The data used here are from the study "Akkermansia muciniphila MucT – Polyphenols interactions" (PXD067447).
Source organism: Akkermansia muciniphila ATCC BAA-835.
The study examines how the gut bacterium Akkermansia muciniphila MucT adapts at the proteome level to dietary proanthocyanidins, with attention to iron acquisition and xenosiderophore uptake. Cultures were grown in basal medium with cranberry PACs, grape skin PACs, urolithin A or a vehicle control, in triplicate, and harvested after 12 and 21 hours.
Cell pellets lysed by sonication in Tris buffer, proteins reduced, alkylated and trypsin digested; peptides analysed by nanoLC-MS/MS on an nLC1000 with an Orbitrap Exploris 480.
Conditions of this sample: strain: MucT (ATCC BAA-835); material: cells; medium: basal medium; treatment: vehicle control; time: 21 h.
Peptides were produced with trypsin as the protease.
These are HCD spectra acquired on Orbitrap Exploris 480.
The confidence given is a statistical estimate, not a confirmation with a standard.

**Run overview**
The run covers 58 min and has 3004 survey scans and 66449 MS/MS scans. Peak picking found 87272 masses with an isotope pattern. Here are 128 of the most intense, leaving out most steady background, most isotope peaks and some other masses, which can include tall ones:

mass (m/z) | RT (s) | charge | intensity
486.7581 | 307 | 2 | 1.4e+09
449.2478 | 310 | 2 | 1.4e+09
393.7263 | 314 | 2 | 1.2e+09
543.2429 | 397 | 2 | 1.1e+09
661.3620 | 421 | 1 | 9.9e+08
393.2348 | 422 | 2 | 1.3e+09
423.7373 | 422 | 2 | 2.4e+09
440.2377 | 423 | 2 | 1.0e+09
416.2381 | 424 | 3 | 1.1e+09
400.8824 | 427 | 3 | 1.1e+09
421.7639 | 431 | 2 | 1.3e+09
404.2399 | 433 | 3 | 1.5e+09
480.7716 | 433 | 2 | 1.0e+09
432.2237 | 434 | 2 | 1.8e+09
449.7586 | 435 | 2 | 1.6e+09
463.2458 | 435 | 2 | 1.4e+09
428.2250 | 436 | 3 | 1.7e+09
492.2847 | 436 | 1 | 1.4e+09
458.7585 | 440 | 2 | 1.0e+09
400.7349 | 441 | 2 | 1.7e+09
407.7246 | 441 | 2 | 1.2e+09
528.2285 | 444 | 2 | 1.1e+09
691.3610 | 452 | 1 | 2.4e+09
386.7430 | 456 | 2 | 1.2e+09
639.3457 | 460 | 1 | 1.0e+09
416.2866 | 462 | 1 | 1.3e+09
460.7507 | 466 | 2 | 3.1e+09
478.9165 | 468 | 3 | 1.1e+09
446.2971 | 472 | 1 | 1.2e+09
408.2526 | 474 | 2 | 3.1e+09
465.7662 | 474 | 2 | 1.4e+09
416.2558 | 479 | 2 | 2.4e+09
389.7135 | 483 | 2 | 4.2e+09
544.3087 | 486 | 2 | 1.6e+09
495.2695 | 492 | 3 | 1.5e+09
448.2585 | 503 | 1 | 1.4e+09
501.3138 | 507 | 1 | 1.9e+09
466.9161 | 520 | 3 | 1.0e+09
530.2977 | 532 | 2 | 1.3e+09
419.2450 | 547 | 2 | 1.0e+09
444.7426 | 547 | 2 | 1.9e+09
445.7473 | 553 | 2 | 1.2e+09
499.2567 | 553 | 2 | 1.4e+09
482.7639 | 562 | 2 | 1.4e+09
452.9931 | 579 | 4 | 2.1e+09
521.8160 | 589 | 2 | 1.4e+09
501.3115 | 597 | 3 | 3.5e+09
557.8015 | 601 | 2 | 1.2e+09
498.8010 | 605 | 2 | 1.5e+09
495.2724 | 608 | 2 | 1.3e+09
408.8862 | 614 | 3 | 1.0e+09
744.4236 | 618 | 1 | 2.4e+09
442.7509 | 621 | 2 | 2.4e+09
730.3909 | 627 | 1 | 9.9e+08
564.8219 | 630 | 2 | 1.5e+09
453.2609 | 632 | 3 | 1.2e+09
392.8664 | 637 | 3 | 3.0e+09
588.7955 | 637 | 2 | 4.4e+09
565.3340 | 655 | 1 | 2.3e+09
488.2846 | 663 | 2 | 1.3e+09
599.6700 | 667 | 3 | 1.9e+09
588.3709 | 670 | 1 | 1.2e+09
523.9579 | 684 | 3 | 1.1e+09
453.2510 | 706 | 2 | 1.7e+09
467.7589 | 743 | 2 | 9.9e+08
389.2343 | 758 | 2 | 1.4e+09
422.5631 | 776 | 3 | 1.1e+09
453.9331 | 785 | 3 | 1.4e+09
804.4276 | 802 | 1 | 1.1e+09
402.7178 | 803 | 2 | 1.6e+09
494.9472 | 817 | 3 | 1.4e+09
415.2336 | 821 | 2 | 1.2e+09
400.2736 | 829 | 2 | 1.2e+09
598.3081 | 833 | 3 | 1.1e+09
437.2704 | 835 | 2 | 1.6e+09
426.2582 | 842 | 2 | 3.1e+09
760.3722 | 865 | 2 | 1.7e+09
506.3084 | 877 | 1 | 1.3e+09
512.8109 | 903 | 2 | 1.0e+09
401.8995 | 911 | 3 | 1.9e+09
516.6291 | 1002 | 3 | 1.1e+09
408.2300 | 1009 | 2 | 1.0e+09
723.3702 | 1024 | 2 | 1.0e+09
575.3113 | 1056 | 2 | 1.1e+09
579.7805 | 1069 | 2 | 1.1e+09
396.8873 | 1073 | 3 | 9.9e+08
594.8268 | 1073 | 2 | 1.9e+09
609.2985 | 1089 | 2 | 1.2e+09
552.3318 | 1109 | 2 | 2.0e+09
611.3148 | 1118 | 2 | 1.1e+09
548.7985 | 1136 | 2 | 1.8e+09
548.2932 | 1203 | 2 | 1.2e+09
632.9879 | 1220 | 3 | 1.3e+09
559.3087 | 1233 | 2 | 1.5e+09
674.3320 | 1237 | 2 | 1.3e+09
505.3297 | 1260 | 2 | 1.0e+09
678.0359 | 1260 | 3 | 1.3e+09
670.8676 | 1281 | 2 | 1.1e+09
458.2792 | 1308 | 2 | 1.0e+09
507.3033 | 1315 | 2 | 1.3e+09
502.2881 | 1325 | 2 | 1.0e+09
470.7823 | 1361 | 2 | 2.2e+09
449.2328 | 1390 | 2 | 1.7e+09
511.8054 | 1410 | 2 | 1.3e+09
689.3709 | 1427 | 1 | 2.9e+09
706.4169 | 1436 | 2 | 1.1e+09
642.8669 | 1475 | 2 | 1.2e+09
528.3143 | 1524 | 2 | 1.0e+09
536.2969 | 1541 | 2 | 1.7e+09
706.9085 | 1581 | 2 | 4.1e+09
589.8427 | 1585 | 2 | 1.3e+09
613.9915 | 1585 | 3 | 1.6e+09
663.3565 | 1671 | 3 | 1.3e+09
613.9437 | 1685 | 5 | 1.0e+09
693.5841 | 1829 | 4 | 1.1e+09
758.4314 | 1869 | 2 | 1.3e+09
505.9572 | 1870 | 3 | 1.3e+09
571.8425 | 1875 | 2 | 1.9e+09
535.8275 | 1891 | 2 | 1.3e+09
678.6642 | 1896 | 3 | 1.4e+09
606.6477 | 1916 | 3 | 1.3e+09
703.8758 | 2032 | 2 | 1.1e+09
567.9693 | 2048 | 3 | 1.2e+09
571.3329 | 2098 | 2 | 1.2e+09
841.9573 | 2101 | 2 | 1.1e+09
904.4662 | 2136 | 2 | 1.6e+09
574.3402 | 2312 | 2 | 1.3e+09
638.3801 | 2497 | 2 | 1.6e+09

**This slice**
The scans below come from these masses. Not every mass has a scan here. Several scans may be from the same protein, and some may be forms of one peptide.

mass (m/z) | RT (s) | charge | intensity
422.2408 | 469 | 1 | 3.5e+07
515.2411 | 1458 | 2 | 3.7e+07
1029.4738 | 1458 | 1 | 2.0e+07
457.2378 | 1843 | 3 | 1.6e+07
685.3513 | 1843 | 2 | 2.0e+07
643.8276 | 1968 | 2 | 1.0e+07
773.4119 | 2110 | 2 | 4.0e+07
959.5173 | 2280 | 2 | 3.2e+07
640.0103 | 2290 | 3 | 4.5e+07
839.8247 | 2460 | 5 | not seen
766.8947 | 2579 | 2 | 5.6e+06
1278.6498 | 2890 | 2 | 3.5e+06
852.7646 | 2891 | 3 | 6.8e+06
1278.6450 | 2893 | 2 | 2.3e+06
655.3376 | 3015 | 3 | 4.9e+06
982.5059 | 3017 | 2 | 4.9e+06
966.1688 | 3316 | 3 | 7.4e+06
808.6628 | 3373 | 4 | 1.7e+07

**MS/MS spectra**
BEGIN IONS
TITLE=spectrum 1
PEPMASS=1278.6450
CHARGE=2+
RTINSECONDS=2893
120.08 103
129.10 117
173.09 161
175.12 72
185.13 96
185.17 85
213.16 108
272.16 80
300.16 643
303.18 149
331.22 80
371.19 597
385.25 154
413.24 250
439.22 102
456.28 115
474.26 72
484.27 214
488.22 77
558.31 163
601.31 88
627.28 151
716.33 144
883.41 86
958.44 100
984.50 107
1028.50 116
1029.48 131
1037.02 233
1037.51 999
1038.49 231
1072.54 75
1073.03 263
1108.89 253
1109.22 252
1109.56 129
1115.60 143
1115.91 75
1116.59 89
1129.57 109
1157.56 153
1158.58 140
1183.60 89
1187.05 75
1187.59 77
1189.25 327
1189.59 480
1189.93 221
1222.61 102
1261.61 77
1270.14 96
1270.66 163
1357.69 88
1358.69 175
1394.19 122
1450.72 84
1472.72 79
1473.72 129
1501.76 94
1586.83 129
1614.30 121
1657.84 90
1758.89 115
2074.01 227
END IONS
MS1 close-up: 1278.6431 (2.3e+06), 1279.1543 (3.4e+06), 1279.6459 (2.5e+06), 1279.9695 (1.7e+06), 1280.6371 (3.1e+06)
Best match: IADLAPSMTALDSIKASMLGMYEK
Probability correct: 0.99
Annotated peaks: b3 at 300.16, internal ADLA at 371.19, b4 at 413.24, y19^2 at 1037.02, b5 at 484.27, y11 at 1270.66, a4 at 385.25, y10 at 1157.56, y5 at 627.28, y9 at 1029.48, y13 13C at 1473.72, y1-18 at 129.10, y19-17^2 at 1028.50, y3 at 439.22, y8 at 958.44, b2 at 185.13, p-17^2 at 1270.14, y12 at 1357.69, internal PSMTAL at 601.31, a3 at 272.16, y13 at 1472.72, internal PSMTA at 488.22, y20^2 at 1072.54

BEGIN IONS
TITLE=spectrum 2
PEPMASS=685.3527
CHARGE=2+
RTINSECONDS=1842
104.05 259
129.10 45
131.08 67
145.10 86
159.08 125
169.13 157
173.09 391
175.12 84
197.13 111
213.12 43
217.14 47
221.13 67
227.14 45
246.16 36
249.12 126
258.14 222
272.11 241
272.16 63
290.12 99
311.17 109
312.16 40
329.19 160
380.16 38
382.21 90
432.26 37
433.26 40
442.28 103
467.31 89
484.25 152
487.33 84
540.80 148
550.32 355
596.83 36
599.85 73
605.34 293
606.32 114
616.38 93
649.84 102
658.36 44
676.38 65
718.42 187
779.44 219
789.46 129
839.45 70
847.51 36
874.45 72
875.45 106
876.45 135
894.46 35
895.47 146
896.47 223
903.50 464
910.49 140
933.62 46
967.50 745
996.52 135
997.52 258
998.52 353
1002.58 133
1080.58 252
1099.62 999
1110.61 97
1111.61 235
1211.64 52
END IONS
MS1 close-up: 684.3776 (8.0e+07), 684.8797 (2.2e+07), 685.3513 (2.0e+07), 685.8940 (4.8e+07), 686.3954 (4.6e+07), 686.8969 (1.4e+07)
Best match: ASMLGMYEKLAR
Probability correct: 0.99
Annotated peaks: y8 at 967.50, imm M at 104.05, y9 at 1080.58, b3-18 at 272.11, y6 at 779.44, y8^2 at 484.25, y9^2 at 540.80, y7 at 910.49, b2 at 159.08, y10^2 at 606.32, y11^2 at 649.84, b3 at 290.12, y5 at 616.38, y4 at 487.33, y1 at 175.12, a2 at 131.08, y10 at 1211.64, y2 at 246.16
Probable co-eluting peptide: TAVPVNALYLPGR [z=2] - b2 at 173.09, b3 at 272.16, y3 at 329.19, y4 at 442.28, y5 at 605.34, y6 at 718.42, y7 at 789.46, y8 at 903.50, y9 at 1002.58, y10 at 1099.62

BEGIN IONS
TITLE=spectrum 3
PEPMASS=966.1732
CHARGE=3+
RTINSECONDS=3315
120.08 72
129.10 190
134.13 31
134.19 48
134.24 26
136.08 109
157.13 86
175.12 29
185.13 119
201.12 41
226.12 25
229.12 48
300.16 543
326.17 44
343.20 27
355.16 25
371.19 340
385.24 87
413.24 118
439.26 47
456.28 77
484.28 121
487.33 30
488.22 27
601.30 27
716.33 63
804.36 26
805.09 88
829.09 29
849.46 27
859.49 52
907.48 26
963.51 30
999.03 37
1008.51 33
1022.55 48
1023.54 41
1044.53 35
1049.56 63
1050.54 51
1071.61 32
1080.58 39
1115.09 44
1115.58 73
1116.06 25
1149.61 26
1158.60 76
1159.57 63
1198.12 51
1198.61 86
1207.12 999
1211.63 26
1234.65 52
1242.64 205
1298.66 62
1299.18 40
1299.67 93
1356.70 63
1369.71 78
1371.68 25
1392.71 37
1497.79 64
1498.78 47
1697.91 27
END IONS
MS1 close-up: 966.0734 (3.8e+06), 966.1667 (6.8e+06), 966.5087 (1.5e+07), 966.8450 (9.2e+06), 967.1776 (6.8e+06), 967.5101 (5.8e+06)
Compared with scan 1, this peptide measures about 340.22 Da heavier. Recurring here: that scan's b2, b3, b4 and b5. Shifted by that mass, divided by the ion's charge: scan 1's y8 to 1298.66 (y11 here), y9 to 1369.71 (y12 here), y10 to 1497.79 (y13 here), y12 to 1697.91 (y15 here), y19^2 to 1207.12 (y22^2 here).
Best match: IADLAPSMTALDSIKASMLGMYEKLAR
Probability correct: 0.99
Annotated peaks: y22^2 at 1207.12, b3 at 300.16, internal ADLA at 371.19, y23^2 at 1242.64, b5 at 484.28, b2 at 185.13, b4 at 413.24, imm Y at 136.08, y24^2 13C at 1299.67, a4 at 385.24, a2 at 157.13, y22-17^2 at 1198.61, y12 at 1369.71, a5 at 456.28, y21^2 at 1158.60, y13 at 1497.79, y19^2 at 1049.56, y25^2 at 1356.70, y11 at 1298.66, b21-18^2 at 1050.54, y22-18^2 at 1198.12, internal DL at 229.12, y20^2 at 1115.09, internal SI at 201.12, y24^2 at 1299.18, y9 at 1080.58, y18^2 at 999.03, y4 at 487.33, y17^2 at 963.51, y1 at 175.12, internal PSMTA at 488.22, internal PSMTAL at 601.30, y15 at 1697.91, y15^2 at 849.46, y10 at 1211.63

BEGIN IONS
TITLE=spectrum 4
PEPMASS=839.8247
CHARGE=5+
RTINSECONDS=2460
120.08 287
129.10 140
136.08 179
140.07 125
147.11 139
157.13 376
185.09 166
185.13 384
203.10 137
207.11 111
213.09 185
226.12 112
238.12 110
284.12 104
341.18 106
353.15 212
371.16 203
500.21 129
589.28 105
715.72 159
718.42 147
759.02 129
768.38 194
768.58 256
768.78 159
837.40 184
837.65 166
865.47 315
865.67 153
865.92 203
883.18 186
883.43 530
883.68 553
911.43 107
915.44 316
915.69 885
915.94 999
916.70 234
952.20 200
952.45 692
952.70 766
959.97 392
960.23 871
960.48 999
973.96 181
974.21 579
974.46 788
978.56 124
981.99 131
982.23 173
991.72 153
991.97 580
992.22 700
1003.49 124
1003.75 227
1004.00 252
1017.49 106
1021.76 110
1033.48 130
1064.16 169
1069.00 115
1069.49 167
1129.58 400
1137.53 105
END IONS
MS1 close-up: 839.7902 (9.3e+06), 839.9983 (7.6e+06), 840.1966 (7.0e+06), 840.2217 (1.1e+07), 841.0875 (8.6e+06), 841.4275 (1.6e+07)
Best match: IASSPQESMLSRPDFSMADARFQYPAYGLLFADKASVK
Probability correct: 0.60
Other contenders: another sequence or form (0.40)
Annotated peaks: b2 at 185.13, a2 at 157.13, y8 at 865.47, imm F at 120.08, imm Y at 136.08, y19^3 at 715.72, y1-18 at 129.10, y1 at 147.11, y9 at 978.56, b4-18 at 341.18

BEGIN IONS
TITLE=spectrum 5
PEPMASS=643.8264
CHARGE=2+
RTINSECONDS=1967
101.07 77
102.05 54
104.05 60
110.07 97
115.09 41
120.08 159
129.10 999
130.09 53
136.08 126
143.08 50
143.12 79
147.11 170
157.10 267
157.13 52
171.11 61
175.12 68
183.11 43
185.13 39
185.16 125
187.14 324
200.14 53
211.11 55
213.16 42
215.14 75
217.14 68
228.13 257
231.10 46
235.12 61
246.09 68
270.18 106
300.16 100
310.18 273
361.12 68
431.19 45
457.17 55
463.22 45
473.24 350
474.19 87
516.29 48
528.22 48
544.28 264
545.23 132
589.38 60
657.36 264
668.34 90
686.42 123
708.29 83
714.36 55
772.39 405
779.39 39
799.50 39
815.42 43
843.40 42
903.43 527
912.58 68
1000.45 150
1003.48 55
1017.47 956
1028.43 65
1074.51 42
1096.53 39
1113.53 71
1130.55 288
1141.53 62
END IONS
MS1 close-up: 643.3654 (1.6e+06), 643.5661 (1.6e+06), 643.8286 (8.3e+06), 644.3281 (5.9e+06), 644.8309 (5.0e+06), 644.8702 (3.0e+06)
Best match: GVINMDLAYYK
Probability correct: 0.99
Annotated peaks: a2 at 129.10, y8 at 1017.47, y7 at 903.43, y6 at 772.39, y3 at 473.24, y9 at 1130.55, y2 at 310.18, b2 at 157.10, y4 at 544.28, y5 at 657.36, internal IN at 228.13, y1 at 147.11, y8-17 at 1000.45, imm Y at 136.08, internal VI-28 at 185.16, b3 at 270.18, internal DLA at 300.16, y9-17 at 1113.53, internal NMD at 361.12, internal NM at 246.09, imm M at 104.05, y1-17 at 130.09, internal IN-28 at 200.14, internal LA-28 at 157.13, internal MDLA at 431.19, internal DLAY at 463.22, internal VI at 213.16, internal LA at 185.13

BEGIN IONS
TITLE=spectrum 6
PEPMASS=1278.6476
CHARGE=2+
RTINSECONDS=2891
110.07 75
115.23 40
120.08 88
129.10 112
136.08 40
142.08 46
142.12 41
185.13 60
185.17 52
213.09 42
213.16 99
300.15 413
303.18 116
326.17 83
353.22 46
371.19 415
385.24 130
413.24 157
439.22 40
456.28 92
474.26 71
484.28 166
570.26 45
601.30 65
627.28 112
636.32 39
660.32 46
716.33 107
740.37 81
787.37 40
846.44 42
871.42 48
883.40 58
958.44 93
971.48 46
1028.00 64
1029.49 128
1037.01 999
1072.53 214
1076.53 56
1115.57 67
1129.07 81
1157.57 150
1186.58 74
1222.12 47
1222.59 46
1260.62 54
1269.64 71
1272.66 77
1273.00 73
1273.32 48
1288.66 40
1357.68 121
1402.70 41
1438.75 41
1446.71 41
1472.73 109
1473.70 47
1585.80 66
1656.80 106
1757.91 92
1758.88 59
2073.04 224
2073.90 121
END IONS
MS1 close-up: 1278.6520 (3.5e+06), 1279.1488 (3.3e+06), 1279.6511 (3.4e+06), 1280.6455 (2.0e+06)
Same precursor as scan 1 and at about the same time. Shared peaks include that scan's y5, y8, y9, y10, y12, y13, y19^2 and y20^2.
Best match: IADLAPSMTALDSIKASMLGMYEK
Probability correct: 0.99
Annotated peaks: y19^2 at 1037.01, internal ADLA at 371.19, b3 at 300.15, y19 at 2073.04, y20^2 at 1072.53, b5 at 484.28, b4 at 413.24, y10 at 1157.57, y9 at 1029.49, y12 at 1357.68, y1-18 at 129.10, y5 at 627.28, y13 at 1472.73, y8 at 958.44, a5 at 456.28, y16 at 1757.91, y6 at 740.37, y21^2 at 1129.07, y22^2 at 1186.58, p-18^2 at 1269.64, y14 at 1585.80, internal PSMTAL at 601.30, y19-18^2 at 1028.00, b2 at 185.13, y7 at 871.42, y23^2 at 1222.12, b10 at 971.48, y4 at 570.26, imm Y at 136.08, y3 at 439.22

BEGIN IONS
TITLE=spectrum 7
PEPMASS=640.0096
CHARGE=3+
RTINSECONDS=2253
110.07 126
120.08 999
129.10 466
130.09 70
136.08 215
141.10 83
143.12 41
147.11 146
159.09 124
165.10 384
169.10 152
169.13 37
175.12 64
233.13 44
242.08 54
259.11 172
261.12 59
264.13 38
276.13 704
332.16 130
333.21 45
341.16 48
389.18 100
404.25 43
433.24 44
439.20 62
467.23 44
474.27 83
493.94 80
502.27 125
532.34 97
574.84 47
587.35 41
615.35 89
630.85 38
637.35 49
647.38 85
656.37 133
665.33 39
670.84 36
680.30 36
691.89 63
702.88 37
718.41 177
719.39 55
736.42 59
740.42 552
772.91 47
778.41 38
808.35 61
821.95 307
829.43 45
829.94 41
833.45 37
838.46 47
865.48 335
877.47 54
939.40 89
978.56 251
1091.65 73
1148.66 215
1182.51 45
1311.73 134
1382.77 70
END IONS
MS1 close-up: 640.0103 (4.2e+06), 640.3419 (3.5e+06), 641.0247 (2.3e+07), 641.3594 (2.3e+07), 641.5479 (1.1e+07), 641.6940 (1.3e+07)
Best match: FQYPAYGLLFADKASVK
Probability correct: 0.99
Annotated peaks: imm F at 120.08, b2 at 276.13, y14^2 at 740.42, y1-18 at 129.10, y8 at 865.48, y15^2 at 821.95, y9 at 978.56, imm Y at 136.08, y11 at 1148.66, y7 at 718.41, b2-17 at 259.11, internal PA at 169.10, y1 at 147.11, y12 at 1311.73, y12^2 at 656.37, internal YPA at 332.16, internal PAYGL at 502.27, internal QYP at 389.18, y5 at 532.34, internal PAYGLL at 615.35, y6 at 647.38, internal PA-28 at 141.10, y14^3 at 493.94, y10 at 1091.65, y13 at 1382.77, y1-17 at 130.09, y13^2 at 691.89, b3 at 439.20, internal YP at 261.12, y11^2 at 574.84, y3 at 333.21, y8^2 at 433.24, internal YP-28 at 233.13, y4 at 404.25

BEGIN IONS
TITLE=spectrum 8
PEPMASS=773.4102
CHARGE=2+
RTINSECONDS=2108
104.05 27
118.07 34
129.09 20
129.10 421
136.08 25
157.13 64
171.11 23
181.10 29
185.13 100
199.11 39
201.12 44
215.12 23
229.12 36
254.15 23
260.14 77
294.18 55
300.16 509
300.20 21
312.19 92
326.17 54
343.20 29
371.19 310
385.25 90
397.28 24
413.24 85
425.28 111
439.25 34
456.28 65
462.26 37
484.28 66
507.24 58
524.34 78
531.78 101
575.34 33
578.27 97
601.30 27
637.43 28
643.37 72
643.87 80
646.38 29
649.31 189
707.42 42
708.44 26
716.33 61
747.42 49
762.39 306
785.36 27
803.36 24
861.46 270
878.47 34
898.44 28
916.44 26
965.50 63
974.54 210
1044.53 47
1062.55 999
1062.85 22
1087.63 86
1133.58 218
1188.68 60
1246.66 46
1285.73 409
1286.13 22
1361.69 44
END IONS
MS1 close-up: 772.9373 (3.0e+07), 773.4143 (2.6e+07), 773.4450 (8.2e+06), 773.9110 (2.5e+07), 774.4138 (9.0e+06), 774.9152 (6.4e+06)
Against scan 1, the neutral mass is about 1010.47 Da lighter. Recurring here: that scan's b2, b3, b4 and b5. Moved by the same mass, divided by the ion's charge: that scan's y13 to 462.26 (y4 here), y19^2 to 531.78 (y10^2 here).
Best match: IADLAPSMTALDSIK
Probability correct: 0.90
Annotated peaks: y10 at 1062.55, b3 at 300.16, y1-18 at 129.10, internal ADLA at 371.19, y11 at 1133.58, y10^2 at 531.78, b2 at 185.13, a4 at 385.25, b4 at 413.24, b5 at 484.28, a5 at 456.28, a2 at 157.13, y9 at 965.50, y7 at 747.42, y10-18 at 1044.53, y12 at 1246.66, y13 at 1361.69, y4 at 462.26, y8 at 878.47, y5 at 575.34, y6 at 646.38, imm M at 104.05, internal PSMTAL at 601.30
Probable co-eluting peptide: MKPTLLVLAAGMGSR [z=2] - b2 at 260.14, y5 at 507.24, y6 at 578.27, y7 at 649.31, y8 at 762.39, y9 at 861.46, y10 at 974.54, y11 at 1087.63, y12 at 1188.68, y13 at 1285.73

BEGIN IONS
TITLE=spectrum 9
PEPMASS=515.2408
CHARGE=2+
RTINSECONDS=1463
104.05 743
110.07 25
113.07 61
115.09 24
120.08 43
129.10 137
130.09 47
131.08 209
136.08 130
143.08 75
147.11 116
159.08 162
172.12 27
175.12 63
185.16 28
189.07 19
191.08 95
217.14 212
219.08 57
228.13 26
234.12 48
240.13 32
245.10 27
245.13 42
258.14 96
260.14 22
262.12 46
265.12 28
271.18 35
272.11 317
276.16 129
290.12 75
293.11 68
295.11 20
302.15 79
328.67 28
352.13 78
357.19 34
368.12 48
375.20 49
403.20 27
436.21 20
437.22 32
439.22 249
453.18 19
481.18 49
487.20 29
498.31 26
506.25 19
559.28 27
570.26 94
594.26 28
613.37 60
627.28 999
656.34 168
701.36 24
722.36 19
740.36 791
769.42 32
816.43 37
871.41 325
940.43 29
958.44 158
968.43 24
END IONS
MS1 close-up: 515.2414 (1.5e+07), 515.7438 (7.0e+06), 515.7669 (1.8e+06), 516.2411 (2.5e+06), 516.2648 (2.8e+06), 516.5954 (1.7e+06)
Compared with scan 2, the neutral mass is about 340.22 Da lighter. Shared peaks include that scan's b2 and b3. Moved by the same mass: that scan's y4 to 147.11 (y1 here), y5 to 276.16 (y2 here), y6 to 439.22 (y3 here), y7 to 570.26 (y4 here), y8 to 627.28 (y5 here).
Best match: ASMLGMYEK
Probability correct: 0.99
Annotated peaks: y5 at 627.28, y6 at 740.36, imm M at 104.05, y7 at 871.41, b3-18 at 272.11, y3 at 439.22, internal ML-28 at 217.14, a2 at 131.08, b2 at 159.08, y8 at 958.44, y1-18 at 129.10, imm Y at 136.08, y2 at 276.16, y1 at 147.11, y2-18 at 258.14, internal SM-28 at 191.08, y4 at 570.26, internal MLG at 302.15, internal GMY at 352.13, b3 at 290.12, internal YE at 293.11, internal SM at 219.08, internal GMYE at 481.18, y1-17 at 130.09, a3 at 262.12, internal ML at 245.13, y8-18 at 940.43, internal YE-28 at 265.12, b4 at 403.20, internal MY at 295.11, y7^2 at 436.21, y6-18 at 722.36, internal GM at 189.07

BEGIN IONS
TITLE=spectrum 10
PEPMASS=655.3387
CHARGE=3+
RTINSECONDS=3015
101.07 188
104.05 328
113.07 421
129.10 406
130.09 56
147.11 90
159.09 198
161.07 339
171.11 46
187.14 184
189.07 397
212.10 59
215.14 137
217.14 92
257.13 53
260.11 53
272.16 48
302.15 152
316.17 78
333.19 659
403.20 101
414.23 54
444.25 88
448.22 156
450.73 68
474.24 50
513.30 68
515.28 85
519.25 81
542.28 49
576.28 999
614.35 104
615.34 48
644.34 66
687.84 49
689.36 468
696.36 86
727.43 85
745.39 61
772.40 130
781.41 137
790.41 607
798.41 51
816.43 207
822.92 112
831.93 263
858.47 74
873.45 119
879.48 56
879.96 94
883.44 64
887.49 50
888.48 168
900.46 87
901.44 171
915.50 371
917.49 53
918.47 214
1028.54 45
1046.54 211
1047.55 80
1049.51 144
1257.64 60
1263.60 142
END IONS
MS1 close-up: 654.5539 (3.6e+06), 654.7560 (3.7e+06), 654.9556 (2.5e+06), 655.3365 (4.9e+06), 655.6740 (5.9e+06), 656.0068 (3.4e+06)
Best match: GMLTGLKDVMQTIGADWK
Probability correct: 0.99
Annotated peaks: y5 at 576.28, y2 at 333.19, y7 at 790.41, y6 at 689.36, y1-18 at 129.10, b2 at 189.07, b9 at 915.50, a2 at 161.07, imm M at 104.05, y15^2 at 831.93, y8 at 918.47, b10 at 1046.54, b8 at 816.43, imm W at 159.09, imm Q at 101.07, internal LT-28 at 187.14, y8-17 at 901.44, y16^2 at 888.48, y3 at 448.22, b3 at 302.15, y9 at 1049.51, y11 at 1263.60, internal LT at 215.14, y14^2 at 781.41, y7-18 at 772.40, y15-18^2 at 822.92, b4 at 403.20, y16-17^2 at 879.96, y1 at 147.11, y8-18 at 900.46, y12^2 at 696.36, y4 at 519.25, y2-17 at 316.17, y8-18^2 at 450.73, b12-18 at 1257.64, y16-18^2 at 879.48, y1-17 at 130.09, internal GLKD at 414.23, internal MQ at 260.11, b8-18 at 798.41, internal KDVM at 474.24, y12-17^2 at 687.84, internal LTG at 272.16, internal GL at 171.11, b10-18 at 1028.54

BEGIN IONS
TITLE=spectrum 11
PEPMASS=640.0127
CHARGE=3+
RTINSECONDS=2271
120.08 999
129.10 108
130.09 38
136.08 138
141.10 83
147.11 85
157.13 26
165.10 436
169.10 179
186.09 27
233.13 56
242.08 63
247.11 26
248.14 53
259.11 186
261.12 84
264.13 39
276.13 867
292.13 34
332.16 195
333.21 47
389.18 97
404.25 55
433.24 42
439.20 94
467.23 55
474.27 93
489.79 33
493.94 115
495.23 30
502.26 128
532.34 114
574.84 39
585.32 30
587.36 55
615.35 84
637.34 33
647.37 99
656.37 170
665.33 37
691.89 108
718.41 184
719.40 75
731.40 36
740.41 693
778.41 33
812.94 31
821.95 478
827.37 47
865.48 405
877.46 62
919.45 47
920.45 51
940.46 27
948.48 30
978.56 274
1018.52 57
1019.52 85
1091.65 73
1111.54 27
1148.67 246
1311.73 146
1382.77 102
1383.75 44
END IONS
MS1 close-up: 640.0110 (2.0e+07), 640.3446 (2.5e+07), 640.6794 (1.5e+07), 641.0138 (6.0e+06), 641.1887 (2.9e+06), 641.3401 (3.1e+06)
The same precursor as scan 7 and at about the same time. Recurring here: that scan's y11^2, y12, y12^2, y13, y13^2, y14^2, y14^3 and y15^2.
Best match: FQYPAYGLLFADKASVK
Probability correct: 0.90
Annotated peaks: imm F at 120.08, b2 at 276.13, y14^2 at 740.41, y15^2 at 821.95, y8 at 865.48, y9 at 978.56, y11 at 1148.67, internal YPA at 332.16, b2-17 at 259.11, y7 at 718.41, internal PA at 169.10, y12^2 at 656.37, y12 at 1311.73, imm Y at 136.08, internal PAYGL at 502.26, y14^3 at 493.94, y5 at 532.34, y1-18 at 129.10, y13^2 at 691.89, y13 at 1382.77, y6 at 647.37, internal QYP at 389.18, b3 at 439.20, y1 at 147.11, internal YP at 261.12, internal PAYGLL at 615.35, internal PA-28 at 141.10, y10 at 1091.65, internal YP-28 at 233.13, y4 at 404.25, a2 at 248.14, y3 at 333.21, b7 at 827.37, y8^2 at 433.24, internal QY-28 at 264.13, y11^2 at 574.84, y1-17 at 130.09, y14-18^2 at 731.40, internal QY at 292.13, y9^2 at 489.79, y15-18^2 at 812.94, internal YPAY at 495.23, b8 at 940.46

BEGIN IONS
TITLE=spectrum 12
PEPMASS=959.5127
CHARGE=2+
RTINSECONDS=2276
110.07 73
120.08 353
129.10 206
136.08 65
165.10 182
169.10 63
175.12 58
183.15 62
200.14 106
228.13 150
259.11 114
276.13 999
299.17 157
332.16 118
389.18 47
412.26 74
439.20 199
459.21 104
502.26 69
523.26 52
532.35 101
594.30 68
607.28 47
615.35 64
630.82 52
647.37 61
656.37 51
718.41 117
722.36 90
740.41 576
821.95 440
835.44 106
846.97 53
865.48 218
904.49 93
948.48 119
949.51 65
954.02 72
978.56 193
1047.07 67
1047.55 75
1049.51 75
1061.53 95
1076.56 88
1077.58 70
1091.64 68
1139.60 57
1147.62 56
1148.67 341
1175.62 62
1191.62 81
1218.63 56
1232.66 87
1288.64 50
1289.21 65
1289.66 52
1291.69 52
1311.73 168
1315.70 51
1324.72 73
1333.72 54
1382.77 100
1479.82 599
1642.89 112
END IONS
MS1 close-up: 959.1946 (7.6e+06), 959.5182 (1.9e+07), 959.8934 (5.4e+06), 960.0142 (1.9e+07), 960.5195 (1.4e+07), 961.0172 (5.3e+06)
Same neutral mass as scan 7, at another charge and at about the same time. Shared peaks include scan 7's y9, y10, y11, y12, y12^2, y13, y14^2 and y15^2.
Best match: FQYPAYGLLFADKASVK
Probability correct: 0.99
Annotated peaks: b2 at 276.13, y14 at 1479.82, y14^2 at 740.41, y15^2 at 821.95, imm F at 120.08, y11 at 1148.67, y8 at 865.48, y1-18 at 129.10, b3 at 439.20, y9 at 978.56, y12 at 1311.73, internal YPA at 332.16, y7 at 718.41, b2-17 at 259.11, y15 at 1642.89, internal KA at 200.14, y5 at 532.35, y13 at 1382.77, internal PAYGL at 502.26, y10 at 1091.64, imm Y at 136.08, internal PAYGLL at 615.35, internal PA at 169.10, y6 at 647.37, y12^2 at 656.37, b5 at 607.28, internal QYP at 389.18
Probable co-eluting peptide: NLAIIAHVDHGKTTLVDQLLQAGGAYR [z=3] - y1 at 175.12, b2 at 228.13, b3 at 299.17, b4 at 412.26, y5 at 523.26, y6 at 594.30, y7 at 722.36, y8 at 835.44, y11 at 1191.62

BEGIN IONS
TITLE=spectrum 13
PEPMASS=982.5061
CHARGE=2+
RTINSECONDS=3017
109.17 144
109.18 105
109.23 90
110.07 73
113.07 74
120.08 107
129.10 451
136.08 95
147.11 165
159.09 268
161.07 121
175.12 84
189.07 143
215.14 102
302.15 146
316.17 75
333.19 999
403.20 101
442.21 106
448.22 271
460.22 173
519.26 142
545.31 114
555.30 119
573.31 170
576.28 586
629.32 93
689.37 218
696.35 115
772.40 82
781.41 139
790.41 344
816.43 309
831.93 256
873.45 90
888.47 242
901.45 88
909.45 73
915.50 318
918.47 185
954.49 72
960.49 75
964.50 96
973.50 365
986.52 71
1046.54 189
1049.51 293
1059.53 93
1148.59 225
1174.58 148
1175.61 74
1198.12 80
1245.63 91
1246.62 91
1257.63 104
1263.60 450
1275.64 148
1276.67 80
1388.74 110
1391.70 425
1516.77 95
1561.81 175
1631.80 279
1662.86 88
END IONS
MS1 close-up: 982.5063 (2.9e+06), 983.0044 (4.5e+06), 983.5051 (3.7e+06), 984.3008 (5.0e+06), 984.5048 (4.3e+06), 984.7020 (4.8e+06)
Same neutral mass as scan 10, at another charge and at about the same time. Recurring here: that scan's y7, y8, y9, y11, y12^2, y14^2, y15^2 and y16^2.
Best match: GMLTGLKDVMQTIGADWK
Probability correct: 0.99
Annotated peaks: y2 at 333.19, y5 at 576.28, y1-18 at 129.10, y11 at 1263.60, y12 at 1391.70, p-18^2 at 973.50, y7 at 790.41, b9 at 915.50, b8 at 816.43, y9 at 1049.51, b16 at 1631.80, y3 at 448.22, imm W at 159.09, y15^2 at 831.93, y16^2 at 888.47, y10 at 1148.59, y6 at 689.37, b10 at 1046.54, y8 at 918.47, y14 at 1561.81, b5 at 460.22, b6 at 573.31, y1 at 147.11, b12 at 1275.64, b11 at 1174.58, b3 at 302.15, b2 at 189.07, y4 at 519.26, y14^2 at 781.41, a2 at 161.07, b6-18 at 555.30, y12^2 at 696.35, a6 at 545.31, b13 at 1388.74, b5-18 at 442.21, b12-18 at 1257.63, internal LT at 215.14, b4 at 403.20, b15 at 1516.77, b12-18^2 at 629.32, y8-17 at 901.45, y15 at 1662.86, y7-18 at 772.40, y2-17 at 316.17, b17^2 at 909.45

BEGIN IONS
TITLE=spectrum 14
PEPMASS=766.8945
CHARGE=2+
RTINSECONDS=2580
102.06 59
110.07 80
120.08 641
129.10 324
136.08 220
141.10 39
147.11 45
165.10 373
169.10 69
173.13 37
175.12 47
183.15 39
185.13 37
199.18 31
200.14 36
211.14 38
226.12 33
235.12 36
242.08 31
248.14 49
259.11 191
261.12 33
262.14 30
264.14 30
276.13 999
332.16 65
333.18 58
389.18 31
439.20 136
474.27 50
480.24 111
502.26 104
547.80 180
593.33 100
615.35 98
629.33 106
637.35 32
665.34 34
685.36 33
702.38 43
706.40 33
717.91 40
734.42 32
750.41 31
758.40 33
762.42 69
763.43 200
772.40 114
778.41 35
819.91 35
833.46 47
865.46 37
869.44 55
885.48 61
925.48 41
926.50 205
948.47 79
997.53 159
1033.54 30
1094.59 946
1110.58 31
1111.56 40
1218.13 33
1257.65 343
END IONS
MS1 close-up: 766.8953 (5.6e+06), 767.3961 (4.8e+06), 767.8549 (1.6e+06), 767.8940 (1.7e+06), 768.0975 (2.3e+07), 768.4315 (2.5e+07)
Compared with scan 7, this peptide measures about 385.23 Da lighter. The peaks in common include that scan's b2, b3 and y1. Shifted by that mass: that scan's y6 to 262.14 (y2 here), y7 to 333.18 (y3 here), y8 to 480.24 (y4 here), y9 to 593.33 (y5 here), y11 to 763.43 (y7 here).
Best match: FQYPAYGLLFADK
Probability correct: 0.99
Annotated peaks: b2 at 276.13, y10 at 1094.59, imm F at 120.08, y11 at 1257.65, y1-18 at 129.10, imm Y at 136.08, y8 at 926.50, y7 at 763.43, b2-17 at 259.11, y10^2 at 547.80, y9 at 997.53, b3 at 439.20, y4 at 480.24, y11^2 at 629.33, internal PAYGL at 502.26, y5 at 593.33, internal PA at 169.10, internal YPA at 332.16, y3 at 333.18, a2 at 248.14, y1 at 147.11, internal PA-28 at 141.10, internal YP at 261.12, internal QYP at 389.18, y2 at 262.14

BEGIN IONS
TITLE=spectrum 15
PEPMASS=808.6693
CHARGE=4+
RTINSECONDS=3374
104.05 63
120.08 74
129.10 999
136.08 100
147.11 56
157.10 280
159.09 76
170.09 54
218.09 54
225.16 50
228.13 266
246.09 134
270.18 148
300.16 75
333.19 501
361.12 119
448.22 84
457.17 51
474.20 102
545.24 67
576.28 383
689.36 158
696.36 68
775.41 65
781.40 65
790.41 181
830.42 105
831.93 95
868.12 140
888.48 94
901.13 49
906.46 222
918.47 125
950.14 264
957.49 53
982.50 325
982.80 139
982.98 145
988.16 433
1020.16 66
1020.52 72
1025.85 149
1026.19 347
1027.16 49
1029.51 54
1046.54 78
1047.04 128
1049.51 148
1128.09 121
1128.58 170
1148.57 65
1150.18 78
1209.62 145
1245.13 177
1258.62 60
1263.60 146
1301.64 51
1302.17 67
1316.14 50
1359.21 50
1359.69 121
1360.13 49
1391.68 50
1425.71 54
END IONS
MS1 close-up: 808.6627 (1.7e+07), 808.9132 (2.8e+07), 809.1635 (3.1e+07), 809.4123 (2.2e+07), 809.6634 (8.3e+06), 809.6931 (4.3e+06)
Against scan 13, the neutral mass is about 1267.65 Da heavier. Shared peaks include that scan's y9, y10, y11, y12, y12^2, y14^2, y15^2 and y16^2.
Best match: GVINMDLAYYKGMLTGLKDVMQTIGADWK
Probability correct: 0.90
Annotated peaks: a2 at 129.10, y2 at 333.19, y26^3 at 988.16, y5 at 576.28, y27^3 13C at 1026.19, y18^2 at 982.50, b2 at 157.10, internal IN at 228.13, y25^3 at 950.14, y24^3 at 906.46, y7 at 790.41, y22^2 at 1245.13, y6 at 689.36, y27^3 at 1025.85, y9 at 1049.51, b3 at 270.18, y11 at 1263.60, y21^2 at 1209.62, y23^3 at 868.12, internal NM at 246.09, y19^2 13C at 1047.04, y8 at 918.47, y20^2 at 1128.09, internal NMD at 361.12, y22^3 at 830.42, internal INMD at 474.20, imm Y at 136.08, y15^2 at 831.93, y16^2 at 888.48, y3 at 448.22, y19^2 at 1046.54, imm W at 159.09, internal DLA at 300.16, y12^2 at 696.36, y14^2 at 781.40, y10 at 1148.57, imm M at 104.05, y1 at 147.11, internal NM-28 at 218.09, y24^2 at 1359.21, y12 at 1391.68

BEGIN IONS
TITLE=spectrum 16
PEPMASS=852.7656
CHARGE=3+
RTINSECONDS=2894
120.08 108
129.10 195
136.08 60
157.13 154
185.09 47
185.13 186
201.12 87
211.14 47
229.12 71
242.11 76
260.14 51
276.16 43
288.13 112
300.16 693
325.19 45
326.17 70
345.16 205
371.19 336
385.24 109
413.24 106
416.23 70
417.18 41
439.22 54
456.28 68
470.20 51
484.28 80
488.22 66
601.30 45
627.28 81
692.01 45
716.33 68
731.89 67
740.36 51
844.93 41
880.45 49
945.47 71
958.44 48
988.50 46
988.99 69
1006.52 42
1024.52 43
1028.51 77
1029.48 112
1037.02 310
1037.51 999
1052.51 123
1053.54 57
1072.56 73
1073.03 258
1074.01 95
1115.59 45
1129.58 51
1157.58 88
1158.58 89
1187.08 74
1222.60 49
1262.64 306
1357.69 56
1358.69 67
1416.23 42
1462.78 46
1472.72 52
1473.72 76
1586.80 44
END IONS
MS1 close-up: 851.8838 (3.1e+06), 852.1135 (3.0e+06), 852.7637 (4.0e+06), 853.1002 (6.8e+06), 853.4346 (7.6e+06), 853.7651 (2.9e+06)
Same neutral mass as scan 1, in a different charge state and at about the same time. Shared peaks include scan 1's y3, y5, y8, y9, y10, y12, y13 and y19^2.
Best match: IADLAPSMTALDSIKASMLGMYEK
Probability correct: 0.99
Annotated peaks: b3 at 300.16, internal ADLA at 371.19, y19^2 at 1037.02, y1-18 at 129.10, b2 at 185.13, a2 at 157.13, y9 at 1029.48, a4 at 385.24, b4 at 413.24, y10 13C at 1158.58, y10 at 1157.58, y5 at 627.28, b5 at 484.28, y19-17^2 at 1028.51, y13 13C at 1473.72, a5 at 456.28, y12 13C at 1358.69, internal PSMTA at 488.22, imm Y at 136.08, y12 at 1357.69, y3 at 439.22, y13 at 1472.72, y6 at 740.36, y8 at 958.44, y18^2 at 988.50, internal PSMTAL at 601.30, y2 at 276.16

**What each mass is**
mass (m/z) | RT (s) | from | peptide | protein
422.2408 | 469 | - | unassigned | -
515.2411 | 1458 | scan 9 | ASMLGMYEK | Uncharacterized protein (B2UNY1)
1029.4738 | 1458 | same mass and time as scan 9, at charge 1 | ASMLGMYEK | Uncharacterized protein (B2UNY1)
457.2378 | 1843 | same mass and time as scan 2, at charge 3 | ASMLGMYEKLAR | Uncharacterized protein (B2UNY1)
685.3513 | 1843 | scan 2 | ASMLGMYEKLAR | Uncharacterized protein (B2UNY1)
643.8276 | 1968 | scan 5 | GVINMDLAYYK | Uncharacterized protein (B2UNY1)
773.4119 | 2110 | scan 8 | IADLAPSMTALDSIK | Uncharacterized protein (B2UNY1)
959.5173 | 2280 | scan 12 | FQYPAYGLLFADKASVK | Uncharacterized protein (B2UNY1)
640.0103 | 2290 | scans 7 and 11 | FQYPAYGLLFADKASVK | Uncharacterized protein (B2UNY1)
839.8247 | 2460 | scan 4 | IASSPQESMLSRPDFSMADARFQYPAYGLLFADKASVK (uncertain) | Uncharacterized protein (B2UNY1), if the peptide is right
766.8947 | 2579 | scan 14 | FQYPAYGLLFADK | Uncharacterized protein (B2UNY1)
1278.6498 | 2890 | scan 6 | IADLAPSMTALDSIKASMLGMYEK | Uncharacterized protein (B2UNY1)
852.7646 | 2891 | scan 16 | IADLAPSMTALDSIKASMLGMYEK | Uncharacterized protein (B2UNY1)
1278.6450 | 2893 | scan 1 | IADLAPSMTALDSIKASMLGMYEK | Uncharacterized protein (B2UNY1)
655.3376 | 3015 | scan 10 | GMLTGLKDVMQTIGADWK | Uncharacterized protein (B2UNY1)
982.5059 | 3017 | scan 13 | GMLTGLKDVMQTIGADWK | Uncharacterized protein (B2UNY1)
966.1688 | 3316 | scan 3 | IADLAPSMTALDSIKASMLGMYEKLAR | Uncharacterized protein (B2UNY1)
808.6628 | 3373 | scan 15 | GVINMDLAYYKGMLTGLKDVMQTIGADWK | Uncharacterized protein (B2UNY1)

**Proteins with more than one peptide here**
- Scans 1, 2, 3, 5, 6, 7, 8, 9, 10, 11, 12, 13, 14, 15 and 16: 10 peptides of Uncharacterized protein (Amuc_0513, B2UNY1). These scans cover residues 355-427 of its 733 residues. Scan 4 may belong here too.